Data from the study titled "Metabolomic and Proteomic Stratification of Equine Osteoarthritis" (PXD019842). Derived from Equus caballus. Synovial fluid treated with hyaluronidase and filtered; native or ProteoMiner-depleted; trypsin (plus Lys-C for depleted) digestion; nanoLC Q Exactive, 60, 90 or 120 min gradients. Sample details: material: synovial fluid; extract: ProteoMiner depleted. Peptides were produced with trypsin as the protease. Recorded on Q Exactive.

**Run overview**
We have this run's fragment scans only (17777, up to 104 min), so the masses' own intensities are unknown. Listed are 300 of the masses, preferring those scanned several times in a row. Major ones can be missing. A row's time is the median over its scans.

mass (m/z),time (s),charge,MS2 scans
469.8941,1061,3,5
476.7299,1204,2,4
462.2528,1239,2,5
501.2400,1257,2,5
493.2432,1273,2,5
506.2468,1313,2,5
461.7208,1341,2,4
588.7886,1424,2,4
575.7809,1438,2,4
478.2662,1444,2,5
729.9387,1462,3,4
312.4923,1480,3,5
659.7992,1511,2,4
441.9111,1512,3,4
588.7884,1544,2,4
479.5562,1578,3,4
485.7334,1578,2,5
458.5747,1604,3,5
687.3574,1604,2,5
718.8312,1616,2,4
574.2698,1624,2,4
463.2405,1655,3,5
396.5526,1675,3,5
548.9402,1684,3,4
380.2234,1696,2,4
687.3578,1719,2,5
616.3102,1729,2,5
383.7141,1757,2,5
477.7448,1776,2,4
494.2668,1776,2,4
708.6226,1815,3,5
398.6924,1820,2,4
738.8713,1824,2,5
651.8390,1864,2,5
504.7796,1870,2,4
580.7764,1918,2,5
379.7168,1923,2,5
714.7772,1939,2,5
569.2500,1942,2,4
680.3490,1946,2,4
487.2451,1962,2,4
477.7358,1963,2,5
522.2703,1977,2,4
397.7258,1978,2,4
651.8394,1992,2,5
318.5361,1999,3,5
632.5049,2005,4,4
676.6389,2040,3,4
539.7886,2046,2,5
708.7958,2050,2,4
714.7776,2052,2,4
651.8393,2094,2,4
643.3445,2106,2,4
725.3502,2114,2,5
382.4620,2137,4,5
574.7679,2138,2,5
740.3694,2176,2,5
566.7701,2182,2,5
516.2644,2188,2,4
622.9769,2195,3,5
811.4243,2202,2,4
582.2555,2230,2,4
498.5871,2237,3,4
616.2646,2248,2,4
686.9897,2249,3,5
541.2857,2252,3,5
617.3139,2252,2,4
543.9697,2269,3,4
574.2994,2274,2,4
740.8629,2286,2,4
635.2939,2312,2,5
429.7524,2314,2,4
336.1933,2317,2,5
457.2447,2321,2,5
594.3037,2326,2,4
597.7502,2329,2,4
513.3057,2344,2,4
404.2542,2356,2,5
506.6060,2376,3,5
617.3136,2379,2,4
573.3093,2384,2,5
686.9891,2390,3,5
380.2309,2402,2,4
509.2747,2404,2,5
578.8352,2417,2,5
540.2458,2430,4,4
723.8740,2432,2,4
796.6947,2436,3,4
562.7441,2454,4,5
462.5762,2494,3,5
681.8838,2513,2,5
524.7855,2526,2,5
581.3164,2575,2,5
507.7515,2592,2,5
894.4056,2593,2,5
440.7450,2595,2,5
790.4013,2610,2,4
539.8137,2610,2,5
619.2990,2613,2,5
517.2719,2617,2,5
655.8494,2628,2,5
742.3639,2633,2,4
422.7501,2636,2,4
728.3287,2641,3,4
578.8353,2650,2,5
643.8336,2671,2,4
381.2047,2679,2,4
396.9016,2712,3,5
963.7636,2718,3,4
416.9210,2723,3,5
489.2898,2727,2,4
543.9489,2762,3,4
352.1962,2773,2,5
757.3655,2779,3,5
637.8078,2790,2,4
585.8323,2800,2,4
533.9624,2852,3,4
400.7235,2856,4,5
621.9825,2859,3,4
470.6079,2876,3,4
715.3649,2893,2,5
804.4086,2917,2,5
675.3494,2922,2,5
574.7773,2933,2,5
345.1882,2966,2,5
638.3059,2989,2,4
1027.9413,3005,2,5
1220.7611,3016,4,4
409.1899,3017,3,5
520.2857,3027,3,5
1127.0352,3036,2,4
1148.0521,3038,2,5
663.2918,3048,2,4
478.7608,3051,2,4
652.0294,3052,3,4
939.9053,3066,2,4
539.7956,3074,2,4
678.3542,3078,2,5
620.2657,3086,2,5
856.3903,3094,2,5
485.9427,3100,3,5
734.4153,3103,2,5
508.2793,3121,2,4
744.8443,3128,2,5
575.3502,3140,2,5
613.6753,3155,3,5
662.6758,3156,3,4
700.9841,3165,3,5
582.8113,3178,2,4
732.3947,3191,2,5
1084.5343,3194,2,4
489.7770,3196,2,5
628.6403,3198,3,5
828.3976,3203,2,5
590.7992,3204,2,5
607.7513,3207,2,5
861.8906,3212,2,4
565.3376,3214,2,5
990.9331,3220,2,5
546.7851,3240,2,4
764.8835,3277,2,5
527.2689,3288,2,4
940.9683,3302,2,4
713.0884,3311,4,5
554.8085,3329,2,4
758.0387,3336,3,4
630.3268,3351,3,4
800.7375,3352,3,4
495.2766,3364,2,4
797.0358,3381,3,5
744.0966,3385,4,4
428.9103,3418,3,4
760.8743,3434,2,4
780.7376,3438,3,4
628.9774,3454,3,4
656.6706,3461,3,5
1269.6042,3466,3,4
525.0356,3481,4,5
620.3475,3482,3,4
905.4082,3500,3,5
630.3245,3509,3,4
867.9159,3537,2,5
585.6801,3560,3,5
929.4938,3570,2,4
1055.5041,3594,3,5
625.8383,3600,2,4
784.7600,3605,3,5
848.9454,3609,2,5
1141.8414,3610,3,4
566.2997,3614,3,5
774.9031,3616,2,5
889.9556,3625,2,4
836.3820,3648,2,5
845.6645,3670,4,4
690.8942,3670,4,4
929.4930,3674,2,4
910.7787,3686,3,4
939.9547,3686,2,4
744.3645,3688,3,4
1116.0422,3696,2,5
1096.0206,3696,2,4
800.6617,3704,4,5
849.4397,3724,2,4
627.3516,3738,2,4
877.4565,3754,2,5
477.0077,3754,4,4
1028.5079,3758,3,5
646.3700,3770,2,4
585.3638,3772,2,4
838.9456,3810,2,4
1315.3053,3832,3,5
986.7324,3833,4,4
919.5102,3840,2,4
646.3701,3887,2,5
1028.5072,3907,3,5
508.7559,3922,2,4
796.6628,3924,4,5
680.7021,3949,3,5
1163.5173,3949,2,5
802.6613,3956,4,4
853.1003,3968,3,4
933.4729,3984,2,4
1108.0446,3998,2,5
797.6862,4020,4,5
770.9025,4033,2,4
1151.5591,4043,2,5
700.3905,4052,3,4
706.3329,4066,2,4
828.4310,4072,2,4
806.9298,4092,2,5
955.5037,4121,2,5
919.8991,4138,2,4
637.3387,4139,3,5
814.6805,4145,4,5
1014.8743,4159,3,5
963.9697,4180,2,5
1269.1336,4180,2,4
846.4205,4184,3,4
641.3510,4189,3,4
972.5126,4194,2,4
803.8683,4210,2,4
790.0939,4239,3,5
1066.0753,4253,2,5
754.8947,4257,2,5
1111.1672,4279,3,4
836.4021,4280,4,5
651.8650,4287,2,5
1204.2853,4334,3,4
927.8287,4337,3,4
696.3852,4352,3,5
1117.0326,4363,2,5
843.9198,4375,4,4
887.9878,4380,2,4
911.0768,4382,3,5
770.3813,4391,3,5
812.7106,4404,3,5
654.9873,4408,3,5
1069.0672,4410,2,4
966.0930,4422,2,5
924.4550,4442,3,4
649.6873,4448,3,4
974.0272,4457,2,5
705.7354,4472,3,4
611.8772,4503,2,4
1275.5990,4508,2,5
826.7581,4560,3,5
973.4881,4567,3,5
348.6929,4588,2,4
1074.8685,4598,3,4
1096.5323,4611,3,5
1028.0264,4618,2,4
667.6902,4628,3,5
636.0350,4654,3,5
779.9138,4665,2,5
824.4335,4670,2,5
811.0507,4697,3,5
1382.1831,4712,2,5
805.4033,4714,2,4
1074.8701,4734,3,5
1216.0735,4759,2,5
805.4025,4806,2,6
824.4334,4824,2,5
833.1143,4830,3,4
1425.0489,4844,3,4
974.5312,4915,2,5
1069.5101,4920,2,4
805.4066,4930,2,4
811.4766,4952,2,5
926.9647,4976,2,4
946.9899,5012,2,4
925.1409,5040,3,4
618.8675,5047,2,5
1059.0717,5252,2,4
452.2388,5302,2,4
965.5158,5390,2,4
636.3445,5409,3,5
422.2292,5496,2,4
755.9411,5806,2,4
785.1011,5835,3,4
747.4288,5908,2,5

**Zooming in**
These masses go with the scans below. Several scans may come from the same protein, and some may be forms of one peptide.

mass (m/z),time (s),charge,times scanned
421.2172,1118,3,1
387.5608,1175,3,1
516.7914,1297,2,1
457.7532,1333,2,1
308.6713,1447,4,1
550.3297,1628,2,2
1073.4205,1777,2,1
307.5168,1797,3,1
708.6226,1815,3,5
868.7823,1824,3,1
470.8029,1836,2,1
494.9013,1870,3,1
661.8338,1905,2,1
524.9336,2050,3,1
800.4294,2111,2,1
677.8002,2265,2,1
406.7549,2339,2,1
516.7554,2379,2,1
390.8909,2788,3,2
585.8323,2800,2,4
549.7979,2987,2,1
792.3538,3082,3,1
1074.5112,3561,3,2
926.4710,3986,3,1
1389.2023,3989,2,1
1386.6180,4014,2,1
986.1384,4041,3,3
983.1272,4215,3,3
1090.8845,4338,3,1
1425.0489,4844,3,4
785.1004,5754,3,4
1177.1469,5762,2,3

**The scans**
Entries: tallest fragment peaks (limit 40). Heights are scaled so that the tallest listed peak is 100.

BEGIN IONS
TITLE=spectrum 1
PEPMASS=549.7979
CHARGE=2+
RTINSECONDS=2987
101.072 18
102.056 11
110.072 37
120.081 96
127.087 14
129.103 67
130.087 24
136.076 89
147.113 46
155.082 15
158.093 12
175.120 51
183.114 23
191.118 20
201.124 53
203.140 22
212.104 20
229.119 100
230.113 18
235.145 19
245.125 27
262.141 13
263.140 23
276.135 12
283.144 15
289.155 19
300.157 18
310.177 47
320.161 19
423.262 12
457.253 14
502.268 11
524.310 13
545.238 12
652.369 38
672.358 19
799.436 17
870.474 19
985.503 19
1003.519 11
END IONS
ID: IDAFGATIYK - 0.99
From: Apolipoprotein B (APOB, A0A3Q2HRX3)
Peak annotations: 229.12 b2 | 120.08 Imm-F | 136.08 Imm-Y | 129.10 y1-H2O | 201.12 a2 | 310.18 y2 | 147.11 y1 | 652.37 y6 | 130.09 y1-NH3 | 212.10 internal GAT-H2O | 985.50 y9 | 870.47 y8 | 300.16 b3 | 230.11 internal GAT | 799.44 y7 | 524.31 y4 | 423.26 y3 | 276.14 internal AFG

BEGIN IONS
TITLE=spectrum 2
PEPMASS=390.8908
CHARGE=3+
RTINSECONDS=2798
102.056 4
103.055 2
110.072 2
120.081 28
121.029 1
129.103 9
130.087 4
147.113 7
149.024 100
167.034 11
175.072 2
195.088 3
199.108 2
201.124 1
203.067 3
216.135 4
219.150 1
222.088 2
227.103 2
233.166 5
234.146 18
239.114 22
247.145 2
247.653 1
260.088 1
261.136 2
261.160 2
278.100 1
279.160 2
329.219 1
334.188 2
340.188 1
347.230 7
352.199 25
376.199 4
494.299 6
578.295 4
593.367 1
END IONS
ID: THIPEVFLSK - 0.99
From: Vitamin D-binding protein (GC, F6T0P6)
Peak annotations: 120.08 Imm-F | 352.20 b3 | 239.11 b2 | 234.15 y2 | 129.10 y1-H2O | 147.11 y1 | 347.23 y3 | 494.30 y4 | 233.17 internal FL-CO | 102.06 Imm-E | 130.09 y1-NH3 | 216.14 y2-H2O | 578.30 b5 | 261.16 internal FL | 110.07 Imm-H | 199.11 internal PE-CO | 227.10 internal PE | 334.19 b3-H2O | 247.15 internal VF | 219.15 internal VF-CO | 201.12 internal LS | 340.19 internal IPE | 247.65 y4^2+ | 593.37 y5 | 329.22 y3-H2O

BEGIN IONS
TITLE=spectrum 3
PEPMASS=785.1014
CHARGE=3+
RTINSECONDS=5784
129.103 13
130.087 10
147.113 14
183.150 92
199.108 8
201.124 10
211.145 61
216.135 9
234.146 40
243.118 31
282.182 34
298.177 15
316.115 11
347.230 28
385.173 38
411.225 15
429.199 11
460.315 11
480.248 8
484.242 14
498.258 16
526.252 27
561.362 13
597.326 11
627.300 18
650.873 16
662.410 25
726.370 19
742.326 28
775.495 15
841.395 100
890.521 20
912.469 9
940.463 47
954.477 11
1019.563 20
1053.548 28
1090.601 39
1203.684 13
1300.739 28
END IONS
ID: VPTADLEDVLPLAEDITTILSK - 0.99
From: Vitamin D-binding protein (GC, F6T0P6)
Peak annotations: 841.40 b8 | 183.15 internal LP-CO | 211.15 internal LP | 940.46 b9 | 234.15 y2 | 1090.60 y10 | 385.17 internal PTAD | 282.18 internal PLA | 1053.55 b10 | 347.23 y3 | 1300.74 y12 | 526.25 internal PLAED | 662.41 y6 | 1019.56 y9 | 890.52 y8 | 726.37 b7 | 627.30 internal PTADLE | 498.26 internal PTADL | 650.87 y12^2+ | 298.18 b3 | 775.50 y7 | 411.23 internal PLAE | 147.11 y1 | 484.24 b5 | 561.36 y5 | 129.10 y1-H2O | 1203.68 y11 | 597.33 b6 | 316.12 internal AED | 429.20 internal ADLE | 460.32 y4 | 130.09 y1-NH3 | 201.12 internal LS | 216.14 y2-H2O | 912.47 a9 | 199.11 internal PT

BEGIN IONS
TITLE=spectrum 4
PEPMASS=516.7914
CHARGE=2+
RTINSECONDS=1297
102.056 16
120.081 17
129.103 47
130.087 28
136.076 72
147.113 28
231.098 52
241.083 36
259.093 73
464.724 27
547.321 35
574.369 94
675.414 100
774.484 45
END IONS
ID: EEVTGTLRK - 0.99
From: Talin 1 (TLN1, A0A9L0T6A2)
Peak annotations: 675.41 y6 | 574.37 y5 | 259.09 b2 | 231.10 a2 | 129.10 y1-H2O | 774.48 y7 | 241.08 b2-H2O | 130.09 y1-NH3 | 147.11 y1 | 102.06 a1

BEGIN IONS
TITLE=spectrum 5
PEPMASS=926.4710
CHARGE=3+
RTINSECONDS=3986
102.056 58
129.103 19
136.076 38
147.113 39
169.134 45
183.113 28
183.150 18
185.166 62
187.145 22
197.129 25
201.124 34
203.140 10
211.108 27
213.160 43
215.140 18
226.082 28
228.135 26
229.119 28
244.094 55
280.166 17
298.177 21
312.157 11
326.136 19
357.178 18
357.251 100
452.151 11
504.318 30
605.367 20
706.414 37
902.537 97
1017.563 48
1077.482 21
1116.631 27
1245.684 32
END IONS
ID: IVYNNADGTEINEVEVDPVTTFPLK - 0.90
From: Collagen alpha-1(XIV) chain (COL14A1, A0A9L0RD15)
Peak annotations: 357.25 y3 | 902.54 y8 | 185.17 a2 | 102.06 Imm-E | 244.09 internal NE | 1017.56 y9 | 169.13 internal PV-CO | 213.16 b2 | 147.11 y1 | 136.08 Imm-Y | 706.41 y6 | 201.12 internal VT | 1245.68 y11 | 504.32 y4 | 229.12 internal EV | 226.08 internal NE-H2O | 183.11 internal VT-H2O | 1116.63 y10 | 211.11 internal EV-H2O | 228.14 internal IN | 197.13 internal PV | 1077.48 b10 | 298.18 internal PVT | 605.37 y5 | 129.10 y1-H2O | 357.18 internal EIN | 280.17 internal PVT-H2O | 312.16 internal VDP

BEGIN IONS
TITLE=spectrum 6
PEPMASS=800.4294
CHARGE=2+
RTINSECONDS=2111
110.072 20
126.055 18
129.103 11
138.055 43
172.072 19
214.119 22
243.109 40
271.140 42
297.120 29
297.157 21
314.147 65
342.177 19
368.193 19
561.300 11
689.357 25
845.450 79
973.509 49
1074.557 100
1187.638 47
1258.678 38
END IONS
ID: VNGAAITQGVQTTRPS - 0.99
From: Immmunoglobulin lambda light chain variable region (IGL, A0A0A1E487)
Peak annotations: 1074.56 y10 | 845.45 y8 | 314.15 internal NGAA | 973.51 y9 | 1187.64 y11 | 271.14 b3 | 243.11 internal NGA | 1258.68 y12 | 689.36 y6 | 214.12 b2 | 172.07 internal NG | 342.18 b4 | 561.30 y5

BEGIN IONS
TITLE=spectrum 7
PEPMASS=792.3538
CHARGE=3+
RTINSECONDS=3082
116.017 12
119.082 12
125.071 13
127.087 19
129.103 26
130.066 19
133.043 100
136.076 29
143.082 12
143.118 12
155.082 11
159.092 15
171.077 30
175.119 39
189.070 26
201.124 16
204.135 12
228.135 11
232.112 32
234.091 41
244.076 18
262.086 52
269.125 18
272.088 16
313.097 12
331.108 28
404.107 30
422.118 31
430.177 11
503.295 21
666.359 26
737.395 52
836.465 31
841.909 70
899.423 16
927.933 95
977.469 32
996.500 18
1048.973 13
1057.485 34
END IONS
ID: no confident match

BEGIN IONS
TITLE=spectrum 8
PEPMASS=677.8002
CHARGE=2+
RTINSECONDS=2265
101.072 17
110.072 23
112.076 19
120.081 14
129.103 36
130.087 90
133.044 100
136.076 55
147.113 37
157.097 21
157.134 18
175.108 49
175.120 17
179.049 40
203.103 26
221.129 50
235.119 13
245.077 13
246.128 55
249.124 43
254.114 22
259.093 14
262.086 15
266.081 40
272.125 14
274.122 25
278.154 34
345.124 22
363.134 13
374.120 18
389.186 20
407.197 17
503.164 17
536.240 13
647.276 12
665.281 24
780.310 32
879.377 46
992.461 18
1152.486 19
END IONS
ID: TTC(+57.02)LVDEEEMK - 0.99
From: Inter-alpha-trypsin inhibitor heavy chain H1 (ITIH1, A0A9L0S1S1)
Peak annotations: 133.04 Imm-C(cam) | 130.09 y1-NH3 | 246.13 internal C(+57.02)L-CO | 175.11 a2 | 879.38 y7 | 147.11 y1 | 129.10 y1-H2O | 278.15 y2 | 780.31 y6 | 203.10 b2 | 274.12 internal C(+57.02)L | 665.28 y5 | 345.12 b3-H2O | 389.19 y3-H2O | 1152.49 y9 | 992.46 y8 | 374.12 internal DEE | 503.16 internal DEEE | 407.20 y3 | 262.09 internal TC(+57.02) | 259.09 internal EE | 536.24 y4 | 245.08 internal DE | 363.13 b3 | 647.28 y5-H2O

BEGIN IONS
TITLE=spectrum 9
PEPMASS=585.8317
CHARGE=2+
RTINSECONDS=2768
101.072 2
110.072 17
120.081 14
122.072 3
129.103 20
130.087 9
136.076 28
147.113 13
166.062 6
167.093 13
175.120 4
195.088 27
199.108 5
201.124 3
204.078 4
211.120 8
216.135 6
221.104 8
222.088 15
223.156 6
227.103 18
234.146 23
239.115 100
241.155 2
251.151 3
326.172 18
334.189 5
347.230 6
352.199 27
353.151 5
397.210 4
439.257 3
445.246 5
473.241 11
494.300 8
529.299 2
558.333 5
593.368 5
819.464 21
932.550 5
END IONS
The same neutral mass as scan 2, at another charge. Shared peaks include scan 2's b2, b3, y1, y2, y3, y4 and y5.
ID: THIPEVFLSK - 0.99
From: Vitamin D-binding protein (GC, F6T0P6)
Peak annotations: 239.12 b2 | 352.20 b3 | 234.15 y2 | 819.46 y7 | 129.10 y1-H2O | 326.17 internal PEV | 227.10 internal PE | 110.07 Imm-H | 120.08 Imm-F | 147.11 y1 | 473.24 internal PEVF | 130.09 y1-NH3 | 494.30 y4 | 221.10 b2-H2O | 211.12 a2 | 347.23 y3 | 223.16 internal HI-CO | 216.14 y2-H2O | 593.37 y5 | 199.11 internal PE-CO | 334.19 b3-H2O | 932.55 y8 | 201.12 internal LS | 251.15 internal HI | 439.26 internal IPEV

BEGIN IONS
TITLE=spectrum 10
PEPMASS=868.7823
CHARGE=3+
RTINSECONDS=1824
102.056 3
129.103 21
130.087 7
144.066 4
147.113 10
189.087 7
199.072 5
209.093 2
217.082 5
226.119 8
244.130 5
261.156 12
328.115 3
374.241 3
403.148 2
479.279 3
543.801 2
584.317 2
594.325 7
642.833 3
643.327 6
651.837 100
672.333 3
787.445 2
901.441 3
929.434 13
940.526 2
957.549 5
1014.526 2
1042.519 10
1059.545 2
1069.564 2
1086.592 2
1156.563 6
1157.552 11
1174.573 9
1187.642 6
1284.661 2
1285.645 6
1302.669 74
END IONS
ID: NILITTNMVSSQNMANESNPLKGK - 0.35; else KSLSASTVSTAQESFPSSLGHLQNK - 0.10
Another sequence also explains some of the peaks.
From: Transcription initiation factor TFIID subunit 9B-like protein (K9KEL5), if the peptide is right
Peak annotations, taking the likeliest candidate: 651.84 y12^2+ | 1302.67 b12 | 129.10 y1-H2O | 147.11 y1 | 189.09 internal ES-CO | 130.09 y1-NH3 | 643.33 y12-NH3^2+ | 1285.65 b12-NH3 | 217.08 internal ES | 199.07 internal ES-H2O | 642.83 y12-H2O^2+ | 102.06 Imm-E | 1284.66 b12-H2O | 1069.56 b10-H2O

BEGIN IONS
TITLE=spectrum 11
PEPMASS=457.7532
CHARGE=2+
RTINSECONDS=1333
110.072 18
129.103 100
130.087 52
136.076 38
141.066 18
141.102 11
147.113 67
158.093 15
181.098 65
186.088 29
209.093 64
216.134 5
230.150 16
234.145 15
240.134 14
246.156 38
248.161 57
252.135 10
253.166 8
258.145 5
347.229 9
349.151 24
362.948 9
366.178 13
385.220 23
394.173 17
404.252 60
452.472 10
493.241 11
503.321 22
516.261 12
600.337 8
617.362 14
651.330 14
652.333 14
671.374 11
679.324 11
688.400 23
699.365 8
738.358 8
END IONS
ID: EPANVGVTK - 0.99
From: Tubulin polymerization-promoting protein family member 3 (TPPP3, A0A9L0T629)
Peak annotations: 129.10 y1-H2O | 147.11 y1 | 209.09 b2-H2O | 404.25 y4 | 248.16 y2 | 130.09 y1-NH3 | 186.09 internal AN | 688.40 y7 | 503.32 y5 | 394.17 b4-H2O | 230.15 y2-H2O | 158.09 internal AN-CO | 617.36 y6 | 240.13 internal GVT-H2O | 671.37 y7-NH3 | 493.24 b5-H2O | 347.23 y3 | 600.34 y6-NH3 | 258.15 internal GVT

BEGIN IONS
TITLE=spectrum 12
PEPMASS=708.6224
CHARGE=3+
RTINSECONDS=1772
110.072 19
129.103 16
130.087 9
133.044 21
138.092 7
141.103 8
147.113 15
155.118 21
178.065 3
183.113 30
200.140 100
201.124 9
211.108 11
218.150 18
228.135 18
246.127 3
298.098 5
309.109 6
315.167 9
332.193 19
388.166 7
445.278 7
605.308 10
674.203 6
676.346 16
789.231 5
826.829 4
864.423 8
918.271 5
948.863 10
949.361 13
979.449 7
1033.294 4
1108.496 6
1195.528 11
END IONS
ID: NLDEC(+57.02)C(+57.02)HSEDSTAC(+57.02)LNAK - 0.99
From: Vitamin D-binding protein (GC, F6T0P6)
Peak annotations: 200.14 a2 | 133.04 Imm-C(cam) | 110.07 Imm-H | 332.19 y3 | 228.14 b2 | 218.15 y2 | 129.10 y1-H2O | 676.35 y6 | 147.11 y1 | 949.36 y16^2+ isotope | 1195.53 y11 | 211.11 b2-NH3 | 605.31 y5 | 948.86 y16^2+ | 201.12 y2-NH3 | 315.17 a3 | 130.09 y1-NH3 | 864.42 y8 | 445.28 y4 | 388.17 internal C(+57.02)LN | 979.45 y9 | 1108.50 y10 | 298.10 internal C(+57.02)H | 826.83 y14^2+

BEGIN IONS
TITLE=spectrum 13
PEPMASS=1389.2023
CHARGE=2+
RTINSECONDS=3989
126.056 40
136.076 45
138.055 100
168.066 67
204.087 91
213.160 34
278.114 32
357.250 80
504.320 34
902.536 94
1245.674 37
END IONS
Same neutral mass as scan 5, in a different charge state and at about the same time. The peaks in common include scan 5's b2, y3, y4, y8 and y11.
ID: IVYNNADGTEINEVEVDPVTTFPLK - 0.60
From: Collagen alpha-1(XIV) chain (COL14A1, A0A9L0RD15), if the peptide is right
Peak annotations: 902.54 y8 | 357.25 y3 | 136.08 Imm-Y | 1245.67 y11 | 504.32 y4 | 213.16 b2 | 278.11 internal YN

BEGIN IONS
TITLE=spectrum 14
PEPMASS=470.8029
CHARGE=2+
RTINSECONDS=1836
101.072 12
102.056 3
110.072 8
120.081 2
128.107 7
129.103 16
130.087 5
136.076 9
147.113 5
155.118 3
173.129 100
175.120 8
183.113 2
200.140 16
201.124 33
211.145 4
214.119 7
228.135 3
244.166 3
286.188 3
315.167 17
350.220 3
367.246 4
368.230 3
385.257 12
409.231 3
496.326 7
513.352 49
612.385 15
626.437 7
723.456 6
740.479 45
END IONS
ID: TVNIPLRK - 0.99
From: Adiponectin A (C1QB, F7BUV8)
Peak annotations: 173.13 a2 | 513.35 y4 | 740.48 y6 | 201.12 b2 | 315.17 b3 | 200.14 internal NI-CO | 129.10 y1-H2O | 626.44 y5 | 496.33 y4-NH3 | 214.12 internal VN | 723.46 y6-NH3 | 147.11 y1 | 130.09 y1-NH3 | 367.25 internal PLR | 211.15 internal IP | 286.19 y2-NH3 | 228.14 internal NI | 183.11 b2-H2O

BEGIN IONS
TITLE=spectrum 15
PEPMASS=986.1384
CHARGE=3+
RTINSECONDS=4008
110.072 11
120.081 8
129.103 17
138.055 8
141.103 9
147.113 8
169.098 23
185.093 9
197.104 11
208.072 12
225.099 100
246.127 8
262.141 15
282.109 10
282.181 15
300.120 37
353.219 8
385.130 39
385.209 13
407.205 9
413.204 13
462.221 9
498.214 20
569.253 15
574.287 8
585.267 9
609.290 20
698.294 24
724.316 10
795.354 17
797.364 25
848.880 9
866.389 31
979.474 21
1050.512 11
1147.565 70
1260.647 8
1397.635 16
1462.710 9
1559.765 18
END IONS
ID: SHC(+57.02)IAEVKEDDLPSDLPALAADFAEDK - 0.99
From: Albumin (ALB, P35747)
Peak annotations: 225.10 b2 | 1147.57 y11 | 385.13 b3 | 300.12 internal PSD | 866.39 y8 | 797.36 b7 | 698.29 b6 | 169.10 internal PA | 979.47 y9 | 609.29 y5 | 498.21 b4 | 1559.77 y15 | 795.35 y7 | 129.10 y1-H2O | 1397.64 b12 | 569.25 b5 | 282.18 internal LPA | 262.14 y2 | 413.20 internal DLPS | 110.07 Imm-H | 1050.51 y10 | 197.10 a2 | 724.32 y6 | 282.11 internal PSD-H2O | 462.22 y4 | 185.09 internal PS | 1462.71 y14 | 848.88 b15^2+ | 141.10 internal PA-CO | 585.27 b10^2+ | 147.11 y1 | 574.29 y11^2+ | 120.08 Imm-F | 353.22 internal PALA | 1260.65 y12

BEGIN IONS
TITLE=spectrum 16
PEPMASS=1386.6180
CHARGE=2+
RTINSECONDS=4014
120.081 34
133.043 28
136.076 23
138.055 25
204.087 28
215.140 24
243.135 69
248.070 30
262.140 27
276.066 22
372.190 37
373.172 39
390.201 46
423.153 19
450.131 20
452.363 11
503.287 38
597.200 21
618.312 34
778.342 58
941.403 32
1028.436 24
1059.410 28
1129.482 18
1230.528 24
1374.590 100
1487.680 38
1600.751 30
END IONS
ID: not identified

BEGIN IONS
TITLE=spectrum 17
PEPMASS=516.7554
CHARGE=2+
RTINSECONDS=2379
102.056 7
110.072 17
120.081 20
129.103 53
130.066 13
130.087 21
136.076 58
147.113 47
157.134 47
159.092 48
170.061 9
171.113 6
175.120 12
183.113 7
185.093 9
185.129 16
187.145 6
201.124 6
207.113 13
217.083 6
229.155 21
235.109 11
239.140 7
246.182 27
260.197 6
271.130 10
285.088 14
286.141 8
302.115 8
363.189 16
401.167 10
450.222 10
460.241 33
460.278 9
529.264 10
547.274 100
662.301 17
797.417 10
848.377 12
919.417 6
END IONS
ID: LAWDPSSEK - 0.99
From: Collagen alpha-1(XIV) chain (COL14A1, A0A9L0RD15)
Peak annotations: 547.27 y5 | 129.10 y1-H2O | 159.09 Imm-W | 157.13 a2 | 147.11 y1 | 130.09 y1-NH3 | 662.30 y6 | 185.13 b2 | 363.19 y3 | 848.38 y7 | 529.26 y5-H2O | 401.17 internal PSSE | 450.22 y4 | 185.09 internal PS | 302.12 internal WD | 102.06 Imm-E | 217.08 internal SE | 919.42 y8

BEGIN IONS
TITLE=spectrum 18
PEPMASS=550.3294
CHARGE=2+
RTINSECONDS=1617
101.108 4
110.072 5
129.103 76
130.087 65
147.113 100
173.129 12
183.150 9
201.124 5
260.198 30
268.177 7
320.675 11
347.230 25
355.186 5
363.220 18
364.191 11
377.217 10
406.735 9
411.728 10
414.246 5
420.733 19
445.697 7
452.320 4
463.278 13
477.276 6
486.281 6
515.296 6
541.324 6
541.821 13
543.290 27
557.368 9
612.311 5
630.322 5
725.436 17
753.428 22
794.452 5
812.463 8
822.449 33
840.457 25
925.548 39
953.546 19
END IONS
ID: KREEPLSLK - 0.90
Peak annotations: 147.11 y1 | 129.10 y1-H2O | 130.09 y1-NH3 | 925.55 a8 | 822.45 b7-H2O | 260.20 y2 | 543.29 b4 | 840.46 b7 | 347.23 y3 | 753.43 b6 | 420.73 b7^2+ | 953.55 b8 | 725.44 a6 | 541.82 precursor-NH3^2+ | 173.13 internal LS-CO | 320.68 b5^2+ | 411.73 b7-H2O^2+ | 377.22 b6^2+ | 557.37 y5 | 812.46 a7 | 268.18 b2-NH3 | 541.32 precursor-H2O^2+ | 486.28 y8^2+ | 515.30 a4 | 477.28 b8^2+ | 201.12 internal LS | 414.25 b3 | 101.11 a1

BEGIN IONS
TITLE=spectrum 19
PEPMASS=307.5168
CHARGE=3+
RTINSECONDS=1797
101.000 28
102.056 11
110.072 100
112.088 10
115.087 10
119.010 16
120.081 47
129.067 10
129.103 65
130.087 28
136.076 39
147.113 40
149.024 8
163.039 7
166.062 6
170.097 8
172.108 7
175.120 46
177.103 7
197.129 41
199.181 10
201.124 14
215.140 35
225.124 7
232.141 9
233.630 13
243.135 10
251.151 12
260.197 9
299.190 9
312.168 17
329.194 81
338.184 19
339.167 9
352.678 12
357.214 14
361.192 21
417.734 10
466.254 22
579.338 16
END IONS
ID: VEILHPGR - 0.99
From: Complement component C6 (C6, A0A5F5PZ48)
Peak annotations: 110.07 Imm-H | 329.19 y3 | 175.12 y1 | 466.25 y4 | 312.17 y3-NH3 | 579.34 y5 | 201.12 a2 | 233.63 y4^2+ | 102.06 Imm-E | 112.09 Imm-R-NH3 | 232.14 y2

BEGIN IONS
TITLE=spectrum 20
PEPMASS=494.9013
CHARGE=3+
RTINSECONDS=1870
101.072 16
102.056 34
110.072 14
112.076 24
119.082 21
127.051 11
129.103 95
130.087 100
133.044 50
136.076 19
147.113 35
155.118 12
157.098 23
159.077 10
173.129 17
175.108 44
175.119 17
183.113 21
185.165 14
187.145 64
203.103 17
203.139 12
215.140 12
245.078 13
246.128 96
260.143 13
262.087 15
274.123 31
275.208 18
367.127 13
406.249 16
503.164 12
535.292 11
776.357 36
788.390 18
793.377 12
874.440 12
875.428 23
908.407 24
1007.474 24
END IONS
Compared with scan 8, the neutral mass is about 128.10 Da heavier. The peaks in common include scan 8's b2 and y1. Shifted by that mass: scan 8's y2 to 406.25 (y3 here), y3 to 535.29 (y4 here), y5 to 793.38 (y6 here), y6 to 908.41 (y7 here), y7 to 1007.47 (y8 here).
ID: TTC(+57.02)LVDEEEMKK - 0.99
From: Inter-alpha-trypsin inhibitor heavy chain H1 (ITIH1, A0A9L0S1S1)
Peak annotations: 130.09 y1-NH3 | 129.10 y1-H2O | 133.04 Imm-C(cam) | 175.11 a2 | 776.36 y6-NH3 | 147.11 y1 | 102.06 Imm-E | 1007.47 y8 | 908.41 y7 | 275.21 y2 | 203.10 b2 | 406.25 y3 | 503.16 internal DEEE | 793.38 y6 | 535.29 y4

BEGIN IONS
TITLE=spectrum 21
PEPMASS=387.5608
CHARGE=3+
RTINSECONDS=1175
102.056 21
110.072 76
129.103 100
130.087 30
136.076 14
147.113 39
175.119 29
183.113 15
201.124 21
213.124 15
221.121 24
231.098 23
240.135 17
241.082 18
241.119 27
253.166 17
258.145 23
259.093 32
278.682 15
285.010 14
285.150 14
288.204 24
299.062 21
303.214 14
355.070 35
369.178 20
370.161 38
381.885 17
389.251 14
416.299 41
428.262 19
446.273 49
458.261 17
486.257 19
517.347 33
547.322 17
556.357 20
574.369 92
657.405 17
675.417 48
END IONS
Against scan 4, this peptide measures about 128.09 Da heavier. Recurring here: scan 4's y1, y5 and y6.
ID: KEEVTGTLRK - 0.99
From: Talin 1 (TLN1, A0A9L0T6A2)
Peak annotations: 129.10 y1-H2O | 574.37 y5 | 675.42 y6 | 416.30 y3 | 147.11 y1 | 370.16 b3-NH3 | 517.35 y4 | 259.09 internal EE | 130.09 y1-NH3 | 241.12 b2-NH3 | 231.10 internal EE-CO | 258.15 b2 | 102.06 Imm-E | 201.12 internal VT | 369.18 b3-H2O | 556.36 y5-H2O | 428.26 internal GTLR | 486.26 b4 | 241.08 internal EE-H2O | 240.14 b2-H2O | 657.41 y6-H2O | 381.89 precursor-NH3^3+ | 458.26 a4 | 183.11 internal VT-H2O | 278.68 y5-H2O^2+ | 303.21 y2 | 285.15 b5-H2O^2+

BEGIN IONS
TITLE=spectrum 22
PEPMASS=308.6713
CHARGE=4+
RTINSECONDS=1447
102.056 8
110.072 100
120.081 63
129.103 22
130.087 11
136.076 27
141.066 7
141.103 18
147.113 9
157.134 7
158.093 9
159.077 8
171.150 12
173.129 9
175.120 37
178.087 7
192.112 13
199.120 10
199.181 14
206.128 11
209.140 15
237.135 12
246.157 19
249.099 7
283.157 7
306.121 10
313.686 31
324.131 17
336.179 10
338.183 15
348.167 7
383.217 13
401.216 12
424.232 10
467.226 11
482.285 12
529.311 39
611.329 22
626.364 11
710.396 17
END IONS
ID: VVGEHVEVHAR - 0.99
From: Heat shock protein beta-6 (HSPB6, A0A3Q2HPI8)
Peak annotations: 110.07 Imm-H | 175.12 y1 | 611.33 y5 | 246.16 y2 | 324.13 internal GEH | 710.40 y6 | 383.22 y3 | 192.11 y3^2+ | 482.29 y4 | 171.15 a2 | 306.12 internal GEH-H2O | 424.23 y7^2+ | 158.09 y1-NH3 | 102.06 Imm-E | 283.16 y7^3+

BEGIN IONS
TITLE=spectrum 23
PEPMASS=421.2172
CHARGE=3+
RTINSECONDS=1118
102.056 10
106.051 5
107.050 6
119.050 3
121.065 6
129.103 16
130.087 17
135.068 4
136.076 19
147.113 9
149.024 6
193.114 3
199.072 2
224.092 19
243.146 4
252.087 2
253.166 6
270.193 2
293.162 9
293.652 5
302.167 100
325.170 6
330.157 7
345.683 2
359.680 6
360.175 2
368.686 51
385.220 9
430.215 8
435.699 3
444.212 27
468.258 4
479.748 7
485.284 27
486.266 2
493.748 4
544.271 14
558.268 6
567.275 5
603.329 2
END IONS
ID: RC(+57.02)EGRVEVEK - 0.90
From: CD5 molecule like (CD5L, A0A9L0TP99)
Peak annotations: 444.21 b7^2+ | 130.09 y1-NH3 | 129.10 y1-H2O | 544.27 y9-H2O^2+ | 102.06 Imm-E | 385.22 internal RVE | 147.11 y1 | 330.16 b5^2+ | 558.27 b9^2+ | 493.75 b8^2+ | 435.70 b7-NH3^2+

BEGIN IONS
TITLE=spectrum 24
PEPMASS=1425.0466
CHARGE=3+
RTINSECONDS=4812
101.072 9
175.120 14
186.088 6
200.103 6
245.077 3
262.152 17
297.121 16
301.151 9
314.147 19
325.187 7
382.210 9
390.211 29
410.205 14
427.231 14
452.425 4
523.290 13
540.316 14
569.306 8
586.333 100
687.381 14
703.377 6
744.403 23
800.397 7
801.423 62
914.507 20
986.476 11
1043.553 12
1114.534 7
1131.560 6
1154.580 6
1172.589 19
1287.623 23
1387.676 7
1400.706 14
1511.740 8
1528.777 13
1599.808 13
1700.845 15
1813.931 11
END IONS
ID: QGQIIYNWQGAQSTQDEVAASAILTAQLDEELGGTPVQSR - 0.99
From: Gelsolin (GSN, Q28372)
Peak annotations: 586.33 y5 | 801.42 y8 | 390.21 y3 | 1287.62 y12 | 744.40 y7 | 914.51 y9 | 314.15 b3 | 1172.59 y11 | 262.15 y2 | 297.12 b3-NH3 | 1700.85 y16 | 687.38 y6 | 1400.71 y13 | 175.12 y1 | 540.32 b5 | 427.23 b4 | 410.21 b4-NH3 | 1599.81 y15 | 523.29 b5-NH3 | 1528.78 y14 | 1043.55 y10 | 986.48 b8-NH3 | 1813.93 y17 | 101.07 a1 | 301.15 internal TAQ | 569.31 y5-NH3 | 1511.74 y14-NH3 | 1387.68 b12 | 1114.53 b9-NH3 | 800.40 y15^2+ | 325.19 internal PVQ | 1131.56 b9 | 200.10 internal AQ | 186.09 b2 | 1154.58 y11-H2O | 703.38 b6 | 245.08 internal DE

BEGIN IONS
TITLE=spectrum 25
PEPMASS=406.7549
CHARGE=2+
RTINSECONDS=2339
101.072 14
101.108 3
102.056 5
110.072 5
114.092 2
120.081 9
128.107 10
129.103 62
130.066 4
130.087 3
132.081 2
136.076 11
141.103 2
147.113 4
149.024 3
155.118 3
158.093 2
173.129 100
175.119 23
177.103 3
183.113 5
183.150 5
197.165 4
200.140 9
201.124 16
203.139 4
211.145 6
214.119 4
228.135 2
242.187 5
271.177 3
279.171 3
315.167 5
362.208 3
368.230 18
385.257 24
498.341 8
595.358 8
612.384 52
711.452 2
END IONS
Relative to scan 14, this peptide measures about 128.10 Da lighter. The peaks in common include that scan's b2 and b3. Moved by the same mass: that scan's y4 to 385.26 (y3 here), y5 to 498.34 (y4 here), y6 to 612.38 (y5 here).
ID: TVNIPLR - 0.99
From: Adiponectin A (C1QB, F7BUV8)
Peak annotations: 173.13 a2 | 612.38 y5 | 385.26 y3 | 175.12 y1 | 368.23 y3-NH3 | 201.12 b2 | 200.14 internal NI-CO | 595.36 y5-NH3 | 498.34 y4 | 211.15 internal IP | 183.15 internal IP-CO | 183.11 b2-H2O | 315.17 b3 | 214.12 internal VN | 271.18 y2-NH3 | 158.09 y1-NH3 | 711.45 y6 | 228.14 internal NI

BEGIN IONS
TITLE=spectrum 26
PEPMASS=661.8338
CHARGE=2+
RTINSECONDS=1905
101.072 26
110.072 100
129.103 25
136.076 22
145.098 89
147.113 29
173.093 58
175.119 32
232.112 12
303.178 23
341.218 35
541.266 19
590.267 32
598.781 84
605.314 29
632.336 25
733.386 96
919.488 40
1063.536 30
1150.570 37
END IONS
ID: TASGSSVTSLEGAR - 0.99
From: N-myc downstream regulated 1 (NDRG1, A0A9L0S6M1)
Peak annotations: 733.39 y7 | 145.10 a2 | 173.09 b2 | 919.49 y9 | 1150.57 y12 | 175.12 y1 | 1063.54 y11 | 632.34 y6 | 303.18 y3

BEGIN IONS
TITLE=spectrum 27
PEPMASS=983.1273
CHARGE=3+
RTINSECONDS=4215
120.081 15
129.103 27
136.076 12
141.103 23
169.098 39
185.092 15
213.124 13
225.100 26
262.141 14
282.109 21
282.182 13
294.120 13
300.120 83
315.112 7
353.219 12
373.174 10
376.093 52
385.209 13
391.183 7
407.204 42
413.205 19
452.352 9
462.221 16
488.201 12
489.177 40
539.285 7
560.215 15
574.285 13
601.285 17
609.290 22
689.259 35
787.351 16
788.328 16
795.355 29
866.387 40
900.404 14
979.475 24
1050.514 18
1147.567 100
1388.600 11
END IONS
Against scan 15, the neutral mass is about 9.03 Da lighter. Recurring here: that scan's y4, y5, y7, y8, y9, y10, y11 and y11^2+. Shifted by that mass: scan 15's b3 to 376.09, b4 to 489.18, b5 to 560.22, b6 to 689.26, b7 to 788.33.
ID: SHC(+47.98)IAEVKEDDLPSDLPALAADFAEDK - 0.90
From: Albumin (ALB, P35747)
Peak annotations: 1147.57 y11 | 300.12 internal PSD | 376.09 b3 | 866.39 y8 | 489.18 b4 | 169.10 internal PA | 689.26 b6 | 795.36 y7 | 129.10 y1-H2O | 225.10 b2 | 979.48 y9 | 141.10 internal PA-CO | 609.29 y5 | 282.11 internal PSD-H2O | 413.21 internal DLPS | 1050.51 y10 | 788.33 b7 | 462.22 y4 | 560.22 b5 | 185.09 internal PS | 120.08 Imm-F | 262.14 y2 | 574.29 y11^2+ | 282.18 internal LPA | 353.22 internal PALA | 488.20 internal KEDD | 1388.60 b12 | 373.17 y3-H2O | 539.29 internal PALAAD | 391.18 y3

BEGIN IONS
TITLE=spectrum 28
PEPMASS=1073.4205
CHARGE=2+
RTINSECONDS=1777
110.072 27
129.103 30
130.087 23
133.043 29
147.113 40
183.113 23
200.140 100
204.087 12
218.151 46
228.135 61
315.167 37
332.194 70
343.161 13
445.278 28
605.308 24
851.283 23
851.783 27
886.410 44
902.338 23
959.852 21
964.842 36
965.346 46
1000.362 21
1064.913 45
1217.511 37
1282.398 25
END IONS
Compared with scan 12, the neutral mass is about 21.98 Da heavier. Recurring here: that scan's b2, y1, y2, y3, y4 and y5. Shifted by that mass, divided by the ion's charge: that scan's y11 to 1217.51, y16^2+ to 959.85.
ID: NLDEC(+57.02)C(+57.02)HSEDSTAC(+57.02)LNAK, carrying a sodium ion in place of a proton (+21.982 Da) at an undetermined site - 0.90
From: Vitamin D-binding protein (GC, F6T0P6)
Peak annotations: 200.14 a2 | 332.19 y3 | 228.14 b2 | 965.35 b16^2+ isotope | 218.15 y2 | 1064.91 precursor-NH3^2+ | 147.11 y1 | 315.17 a3 | 1217.51 y11 | 964.84 b16^2+ | 129.10 y1-H2O | 133.04 Imm-C(cam) | 445.28 y4 | 110.07 Imm-H | 851.78 b14^2+ isotope | 1282.40 b10 | 605.31 y5 | 130.09 y1-NH3 | 851.28 b14^2+ | 902.34 y15^2+ | 1000.36 b17^2+ | 959.85 y16^2+ | 343.16 b3

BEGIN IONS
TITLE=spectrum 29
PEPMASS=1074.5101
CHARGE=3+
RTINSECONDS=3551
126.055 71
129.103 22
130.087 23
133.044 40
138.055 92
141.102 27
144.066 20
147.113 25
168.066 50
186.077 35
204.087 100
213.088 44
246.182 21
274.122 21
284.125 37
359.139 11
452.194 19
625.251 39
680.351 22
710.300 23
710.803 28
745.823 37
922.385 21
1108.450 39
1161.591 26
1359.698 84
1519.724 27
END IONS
ID: APDAGGC(+57.02)VH(+57.02)ADPDLGVLC(+57.02)PTGC(+57.02)QLQDTLVK - 0.35
From: Fibrinogen beta chain (FGB, F6PH38), if the peptide is right
Peak annotations: 1359.70 y12 | 213.09 internal PD | 133.04 Imm-C(cam) | 1108.45 b11 | 284.13 b3 | 745.82 b15^2+ | 141.10 a2 | 1519.72 y13 | 1161.59 y10 | 147.11 y1 | 710.30 b8-H2O | 130.09 y1-NH3 | 129.10 y1-H2O | 680.35 y12^2+ | 922.39 b9 | 246.18 y2 | 274.12 internal LC(+57.02) | 359.14 internal C(+57.02)PT

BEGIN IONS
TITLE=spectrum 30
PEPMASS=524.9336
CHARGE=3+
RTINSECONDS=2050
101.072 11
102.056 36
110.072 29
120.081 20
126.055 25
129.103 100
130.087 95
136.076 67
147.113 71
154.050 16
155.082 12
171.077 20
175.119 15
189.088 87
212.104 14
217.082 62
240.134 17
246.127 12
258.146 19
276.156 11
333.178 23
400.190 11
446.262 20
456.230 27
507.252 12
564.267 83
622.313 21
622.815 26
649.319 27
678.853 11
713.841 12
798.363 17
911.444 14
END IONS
ID: SEIAH(+57.02)RFNDLGEK - 0.60; else SEIAHRFND(+57.02)LGEK - 0.05
The site of the modification is ambiguous.
From: Albumin (ALB, P35747), if the peptide is right
Peak annotations, taking the likeliest candidate: 129.10 y1-H2O | 130.09 y1-NH3 | 189.09 a2 | 564.27 b9^2+ | 147.11 y1 | 217.08 b2 | 102.06 Imm-E | 110.07 Imm-H | 649.32 b11^2+ | 622.82 y10^2+ isotope | 333.18 y3 | 622.31 y10^2+ | 446.26 y4 | 120.08 Imm-F | 258.15 y2-H2O | 713.84 b12^2+ | 678.85 y11^2+ | 276.16 y2

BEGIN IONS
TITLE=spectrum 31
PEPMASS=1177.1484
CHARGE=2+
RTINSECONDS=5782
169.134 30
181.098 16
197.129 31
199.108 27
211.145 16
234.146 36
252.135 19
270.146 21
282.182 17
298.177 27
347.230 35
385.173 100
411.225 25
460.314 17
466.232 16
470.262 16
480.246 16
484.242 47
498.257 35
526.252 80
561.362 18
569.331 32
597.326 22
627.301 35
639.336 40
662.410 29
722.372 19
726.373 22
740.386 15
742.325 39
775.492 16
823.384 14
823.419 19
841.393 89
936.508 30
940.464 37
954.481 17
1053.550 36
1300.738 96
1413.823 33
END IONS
Same neutral mass as scan 3, in a different charge state and at about the same time. Shared peaks include scan 3's b10, y2, y3, y4, y5, y6, y7 and y12.
ID: VPTADLEDVLPLAEDITTILSK - 0.99
From: Vitamin D-binding protein (GC, F6T0P6)
Peak annotations: 385.17 internal PTAD | 1300.74 y12 | 841.39 b8 | 526.25 internal PLAED | 484.24 b5 | 639.34 internal PLAEDI | 940.46 b9 | 234.15 y2 | 1053.55 b10 | 627.30 internal PTADLE | 498.26 internal PTADL | 347.23 y3 | 1413.82 y13 | 569.33 a6 | 197.13 b2 | 169.13 a2 | 662.41 y6 | 199.11 internal PT | 298.18 b3 | 411.23 internal PLAE | 597.33 b6 | 726.37 b7 | 270.15 internal PTA | 252.14 internal PTA-H2O | 561.36 y5 | 460.31 y4 | 282.18 internal PLA | 775.49 y7 | 181.10 internal PT-H2O | 466.23 b5-H2O | 211.15 internal LP | 823.38 b8-H2O

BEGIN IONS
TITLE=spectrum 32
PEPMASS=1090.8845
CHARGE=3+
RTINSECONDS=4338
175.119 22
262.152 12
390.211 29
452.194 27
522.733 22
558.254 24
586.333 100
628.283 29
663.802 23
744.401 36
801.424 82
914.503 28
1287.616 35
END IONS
Relative to scan 24, the neutral mass is about 1002.49 Da lighter. The peaks in common include that scan's y1, y2, y3, y5, y7, y8, y9 and y12.
ID: QGAQSTQDEVAASAILTAQLDEELGGTPVQSR - 0.90
From: Gelsolin (GSN, Q28372)
Peak annotations: 586.33 y5 | 801.42 y8 | 744.40 y7 | 1287.62 y12 | 390.21 y3 | 914.50 y9 | 175.12 y1 | 262.15 y2

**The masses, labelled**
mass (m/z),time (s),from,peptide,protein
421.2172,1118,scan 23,RC(+57.02)EGRVEVEK,CD5L
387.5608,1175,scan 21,KEEVTGTLRK,TLN1
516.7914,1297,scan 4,EEVTGTLRK,TLN1
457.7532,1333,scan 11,EPANVGVTK,TPPP3
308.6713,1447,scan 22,VVGEHVEVHAR,HSPB6
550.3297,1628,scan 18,KREEPLSLK,-
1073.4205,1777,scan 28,"NLDEC(+57.02)C(+57.02)HSEDSTAC(+57.02)LNAK, carrying a sodium ion in place of a proton (+21.982 Da) at an undetermined site",Vitamin D-binding protein (F6T0P6)
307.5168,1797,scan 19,VEILHPGR,Complement component C6 (A0A5F5PZ48)
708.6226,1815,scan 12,NLDEC(+57.02)C(+57.02)HSEDSTAC(+57.02)LNAK,Vitamin D-binding protein (F6T0P6)
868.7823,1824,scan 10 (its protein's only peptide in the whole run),NILITTNMVSSQNMANESNPLKGK (only a guess),"Transcription initiation factor TFIID subunit 9B-like protein (K9KEL5), if the peptide is right (rests on one peptide)"
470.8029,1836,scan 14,TVNIPLRK,C1QB
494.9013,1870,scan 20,TTC(+57.02)LVDEEEMKK,ITIH1
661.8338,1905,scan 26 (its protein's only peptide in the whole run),TASGSSVTSLEGAR,NDRG1 (rests on one peptide)
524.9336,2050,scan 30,SEIAH(+57.02)RFNDLGEK (uncertain),"ALB, if the peptide is right"
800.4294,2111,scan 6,VNGAAITQGVQTTRPS,IGL
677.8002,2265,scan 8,TTC(+57.02)LVDEEEMK,ITIH1
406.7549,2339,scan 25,TVNIPLR,C1QB
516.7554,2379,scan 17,LAWDPSSEK,COL14A1
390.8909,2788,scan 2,THIPEVFLSK,Vitamin D-binding protein (F6T0P6)
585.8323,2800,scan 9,THIPEVFLSK,Vitamin D-binding protein (F6T0P6)
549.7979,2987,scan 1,IDAFGATIYK,APOB
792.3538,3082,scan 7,unassigned,-
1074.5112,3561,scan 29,APDAGGC(+57.02)VH(+57.02)ADPDLGVLC(+57.02)PTGC(+57.02)QLQDTLVK (only a guess),"FGB, if the peptide is right"
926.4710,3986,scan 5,IVYNNADGTEINEVEVDPVTTFPLK,COL14A1
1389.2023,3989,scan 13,IVYNNADGTEINEVEVDPVTTFPLK (uncertain),"COL14A1, if the peptide is right"
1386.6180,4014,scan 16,unassigned,-
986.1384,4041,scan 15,SHC(+57.02)IAEVKEDDLPSDLPALAADFAEDK,ALB
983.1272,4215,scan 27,SHC(+47.98)IAEVKEDDLPSDLPALAADFAEDK,ALB
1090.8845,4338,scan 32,QGAQSTQDEVAASAILTAQLDEELGGTPVQSR,GSN
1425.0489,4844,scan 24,QGQIIYNWQGAQSTQDEVAASAILTAQLDEELGGTPVQSR,GSN
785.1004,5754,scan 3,VPTADLEDVLPLAEDITTILSK,Vitamin D-binding protein (F6T0P6)
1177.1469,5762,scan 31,VPTADLEDVLPLAEDITTILSK,Vitamin D-binding protein (F6T0P6)

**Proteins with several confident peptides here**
- Scans 2, 3, 9, 12, 28 and 31: 3 peptides of Vitamin D-binding protein (GC, F6T0P6). These scans cover residues 257-278, 368-377 and 385-402 of its 488 residues.
- Scans 4 and 21: 2 peptides of Talin 1 (TLN1, A0A9L0T6A2). These scans cover residues 138-147 of its 2644 residues.
- Scans 5 and 17: 2 peptides of Collagen alpha-1(XIV) chain (COL14A1, A0A9L0RD15). These scans cover residues 553-561 and 567-591 of its 1796 residues. Scan 13 may belong here too.
- Scans 8 and 20: 2 peptides of Inter-alpha-trypsin inhibitor heavy chain H1 (ITIH1, A0A9L0S1S1). These scans cover residues 537-548 of its 908 residues.
- Scans 14 and 25: 2 peptides of Adiponectin A (C1QB, F7BUV8). These scans cover residues 128-135 of its 252 residues.
- Scans 24 and 32: 2 peptides of Gelsolin (GSN, Q28372). These scans cover residues 435-474 of its 731 residues.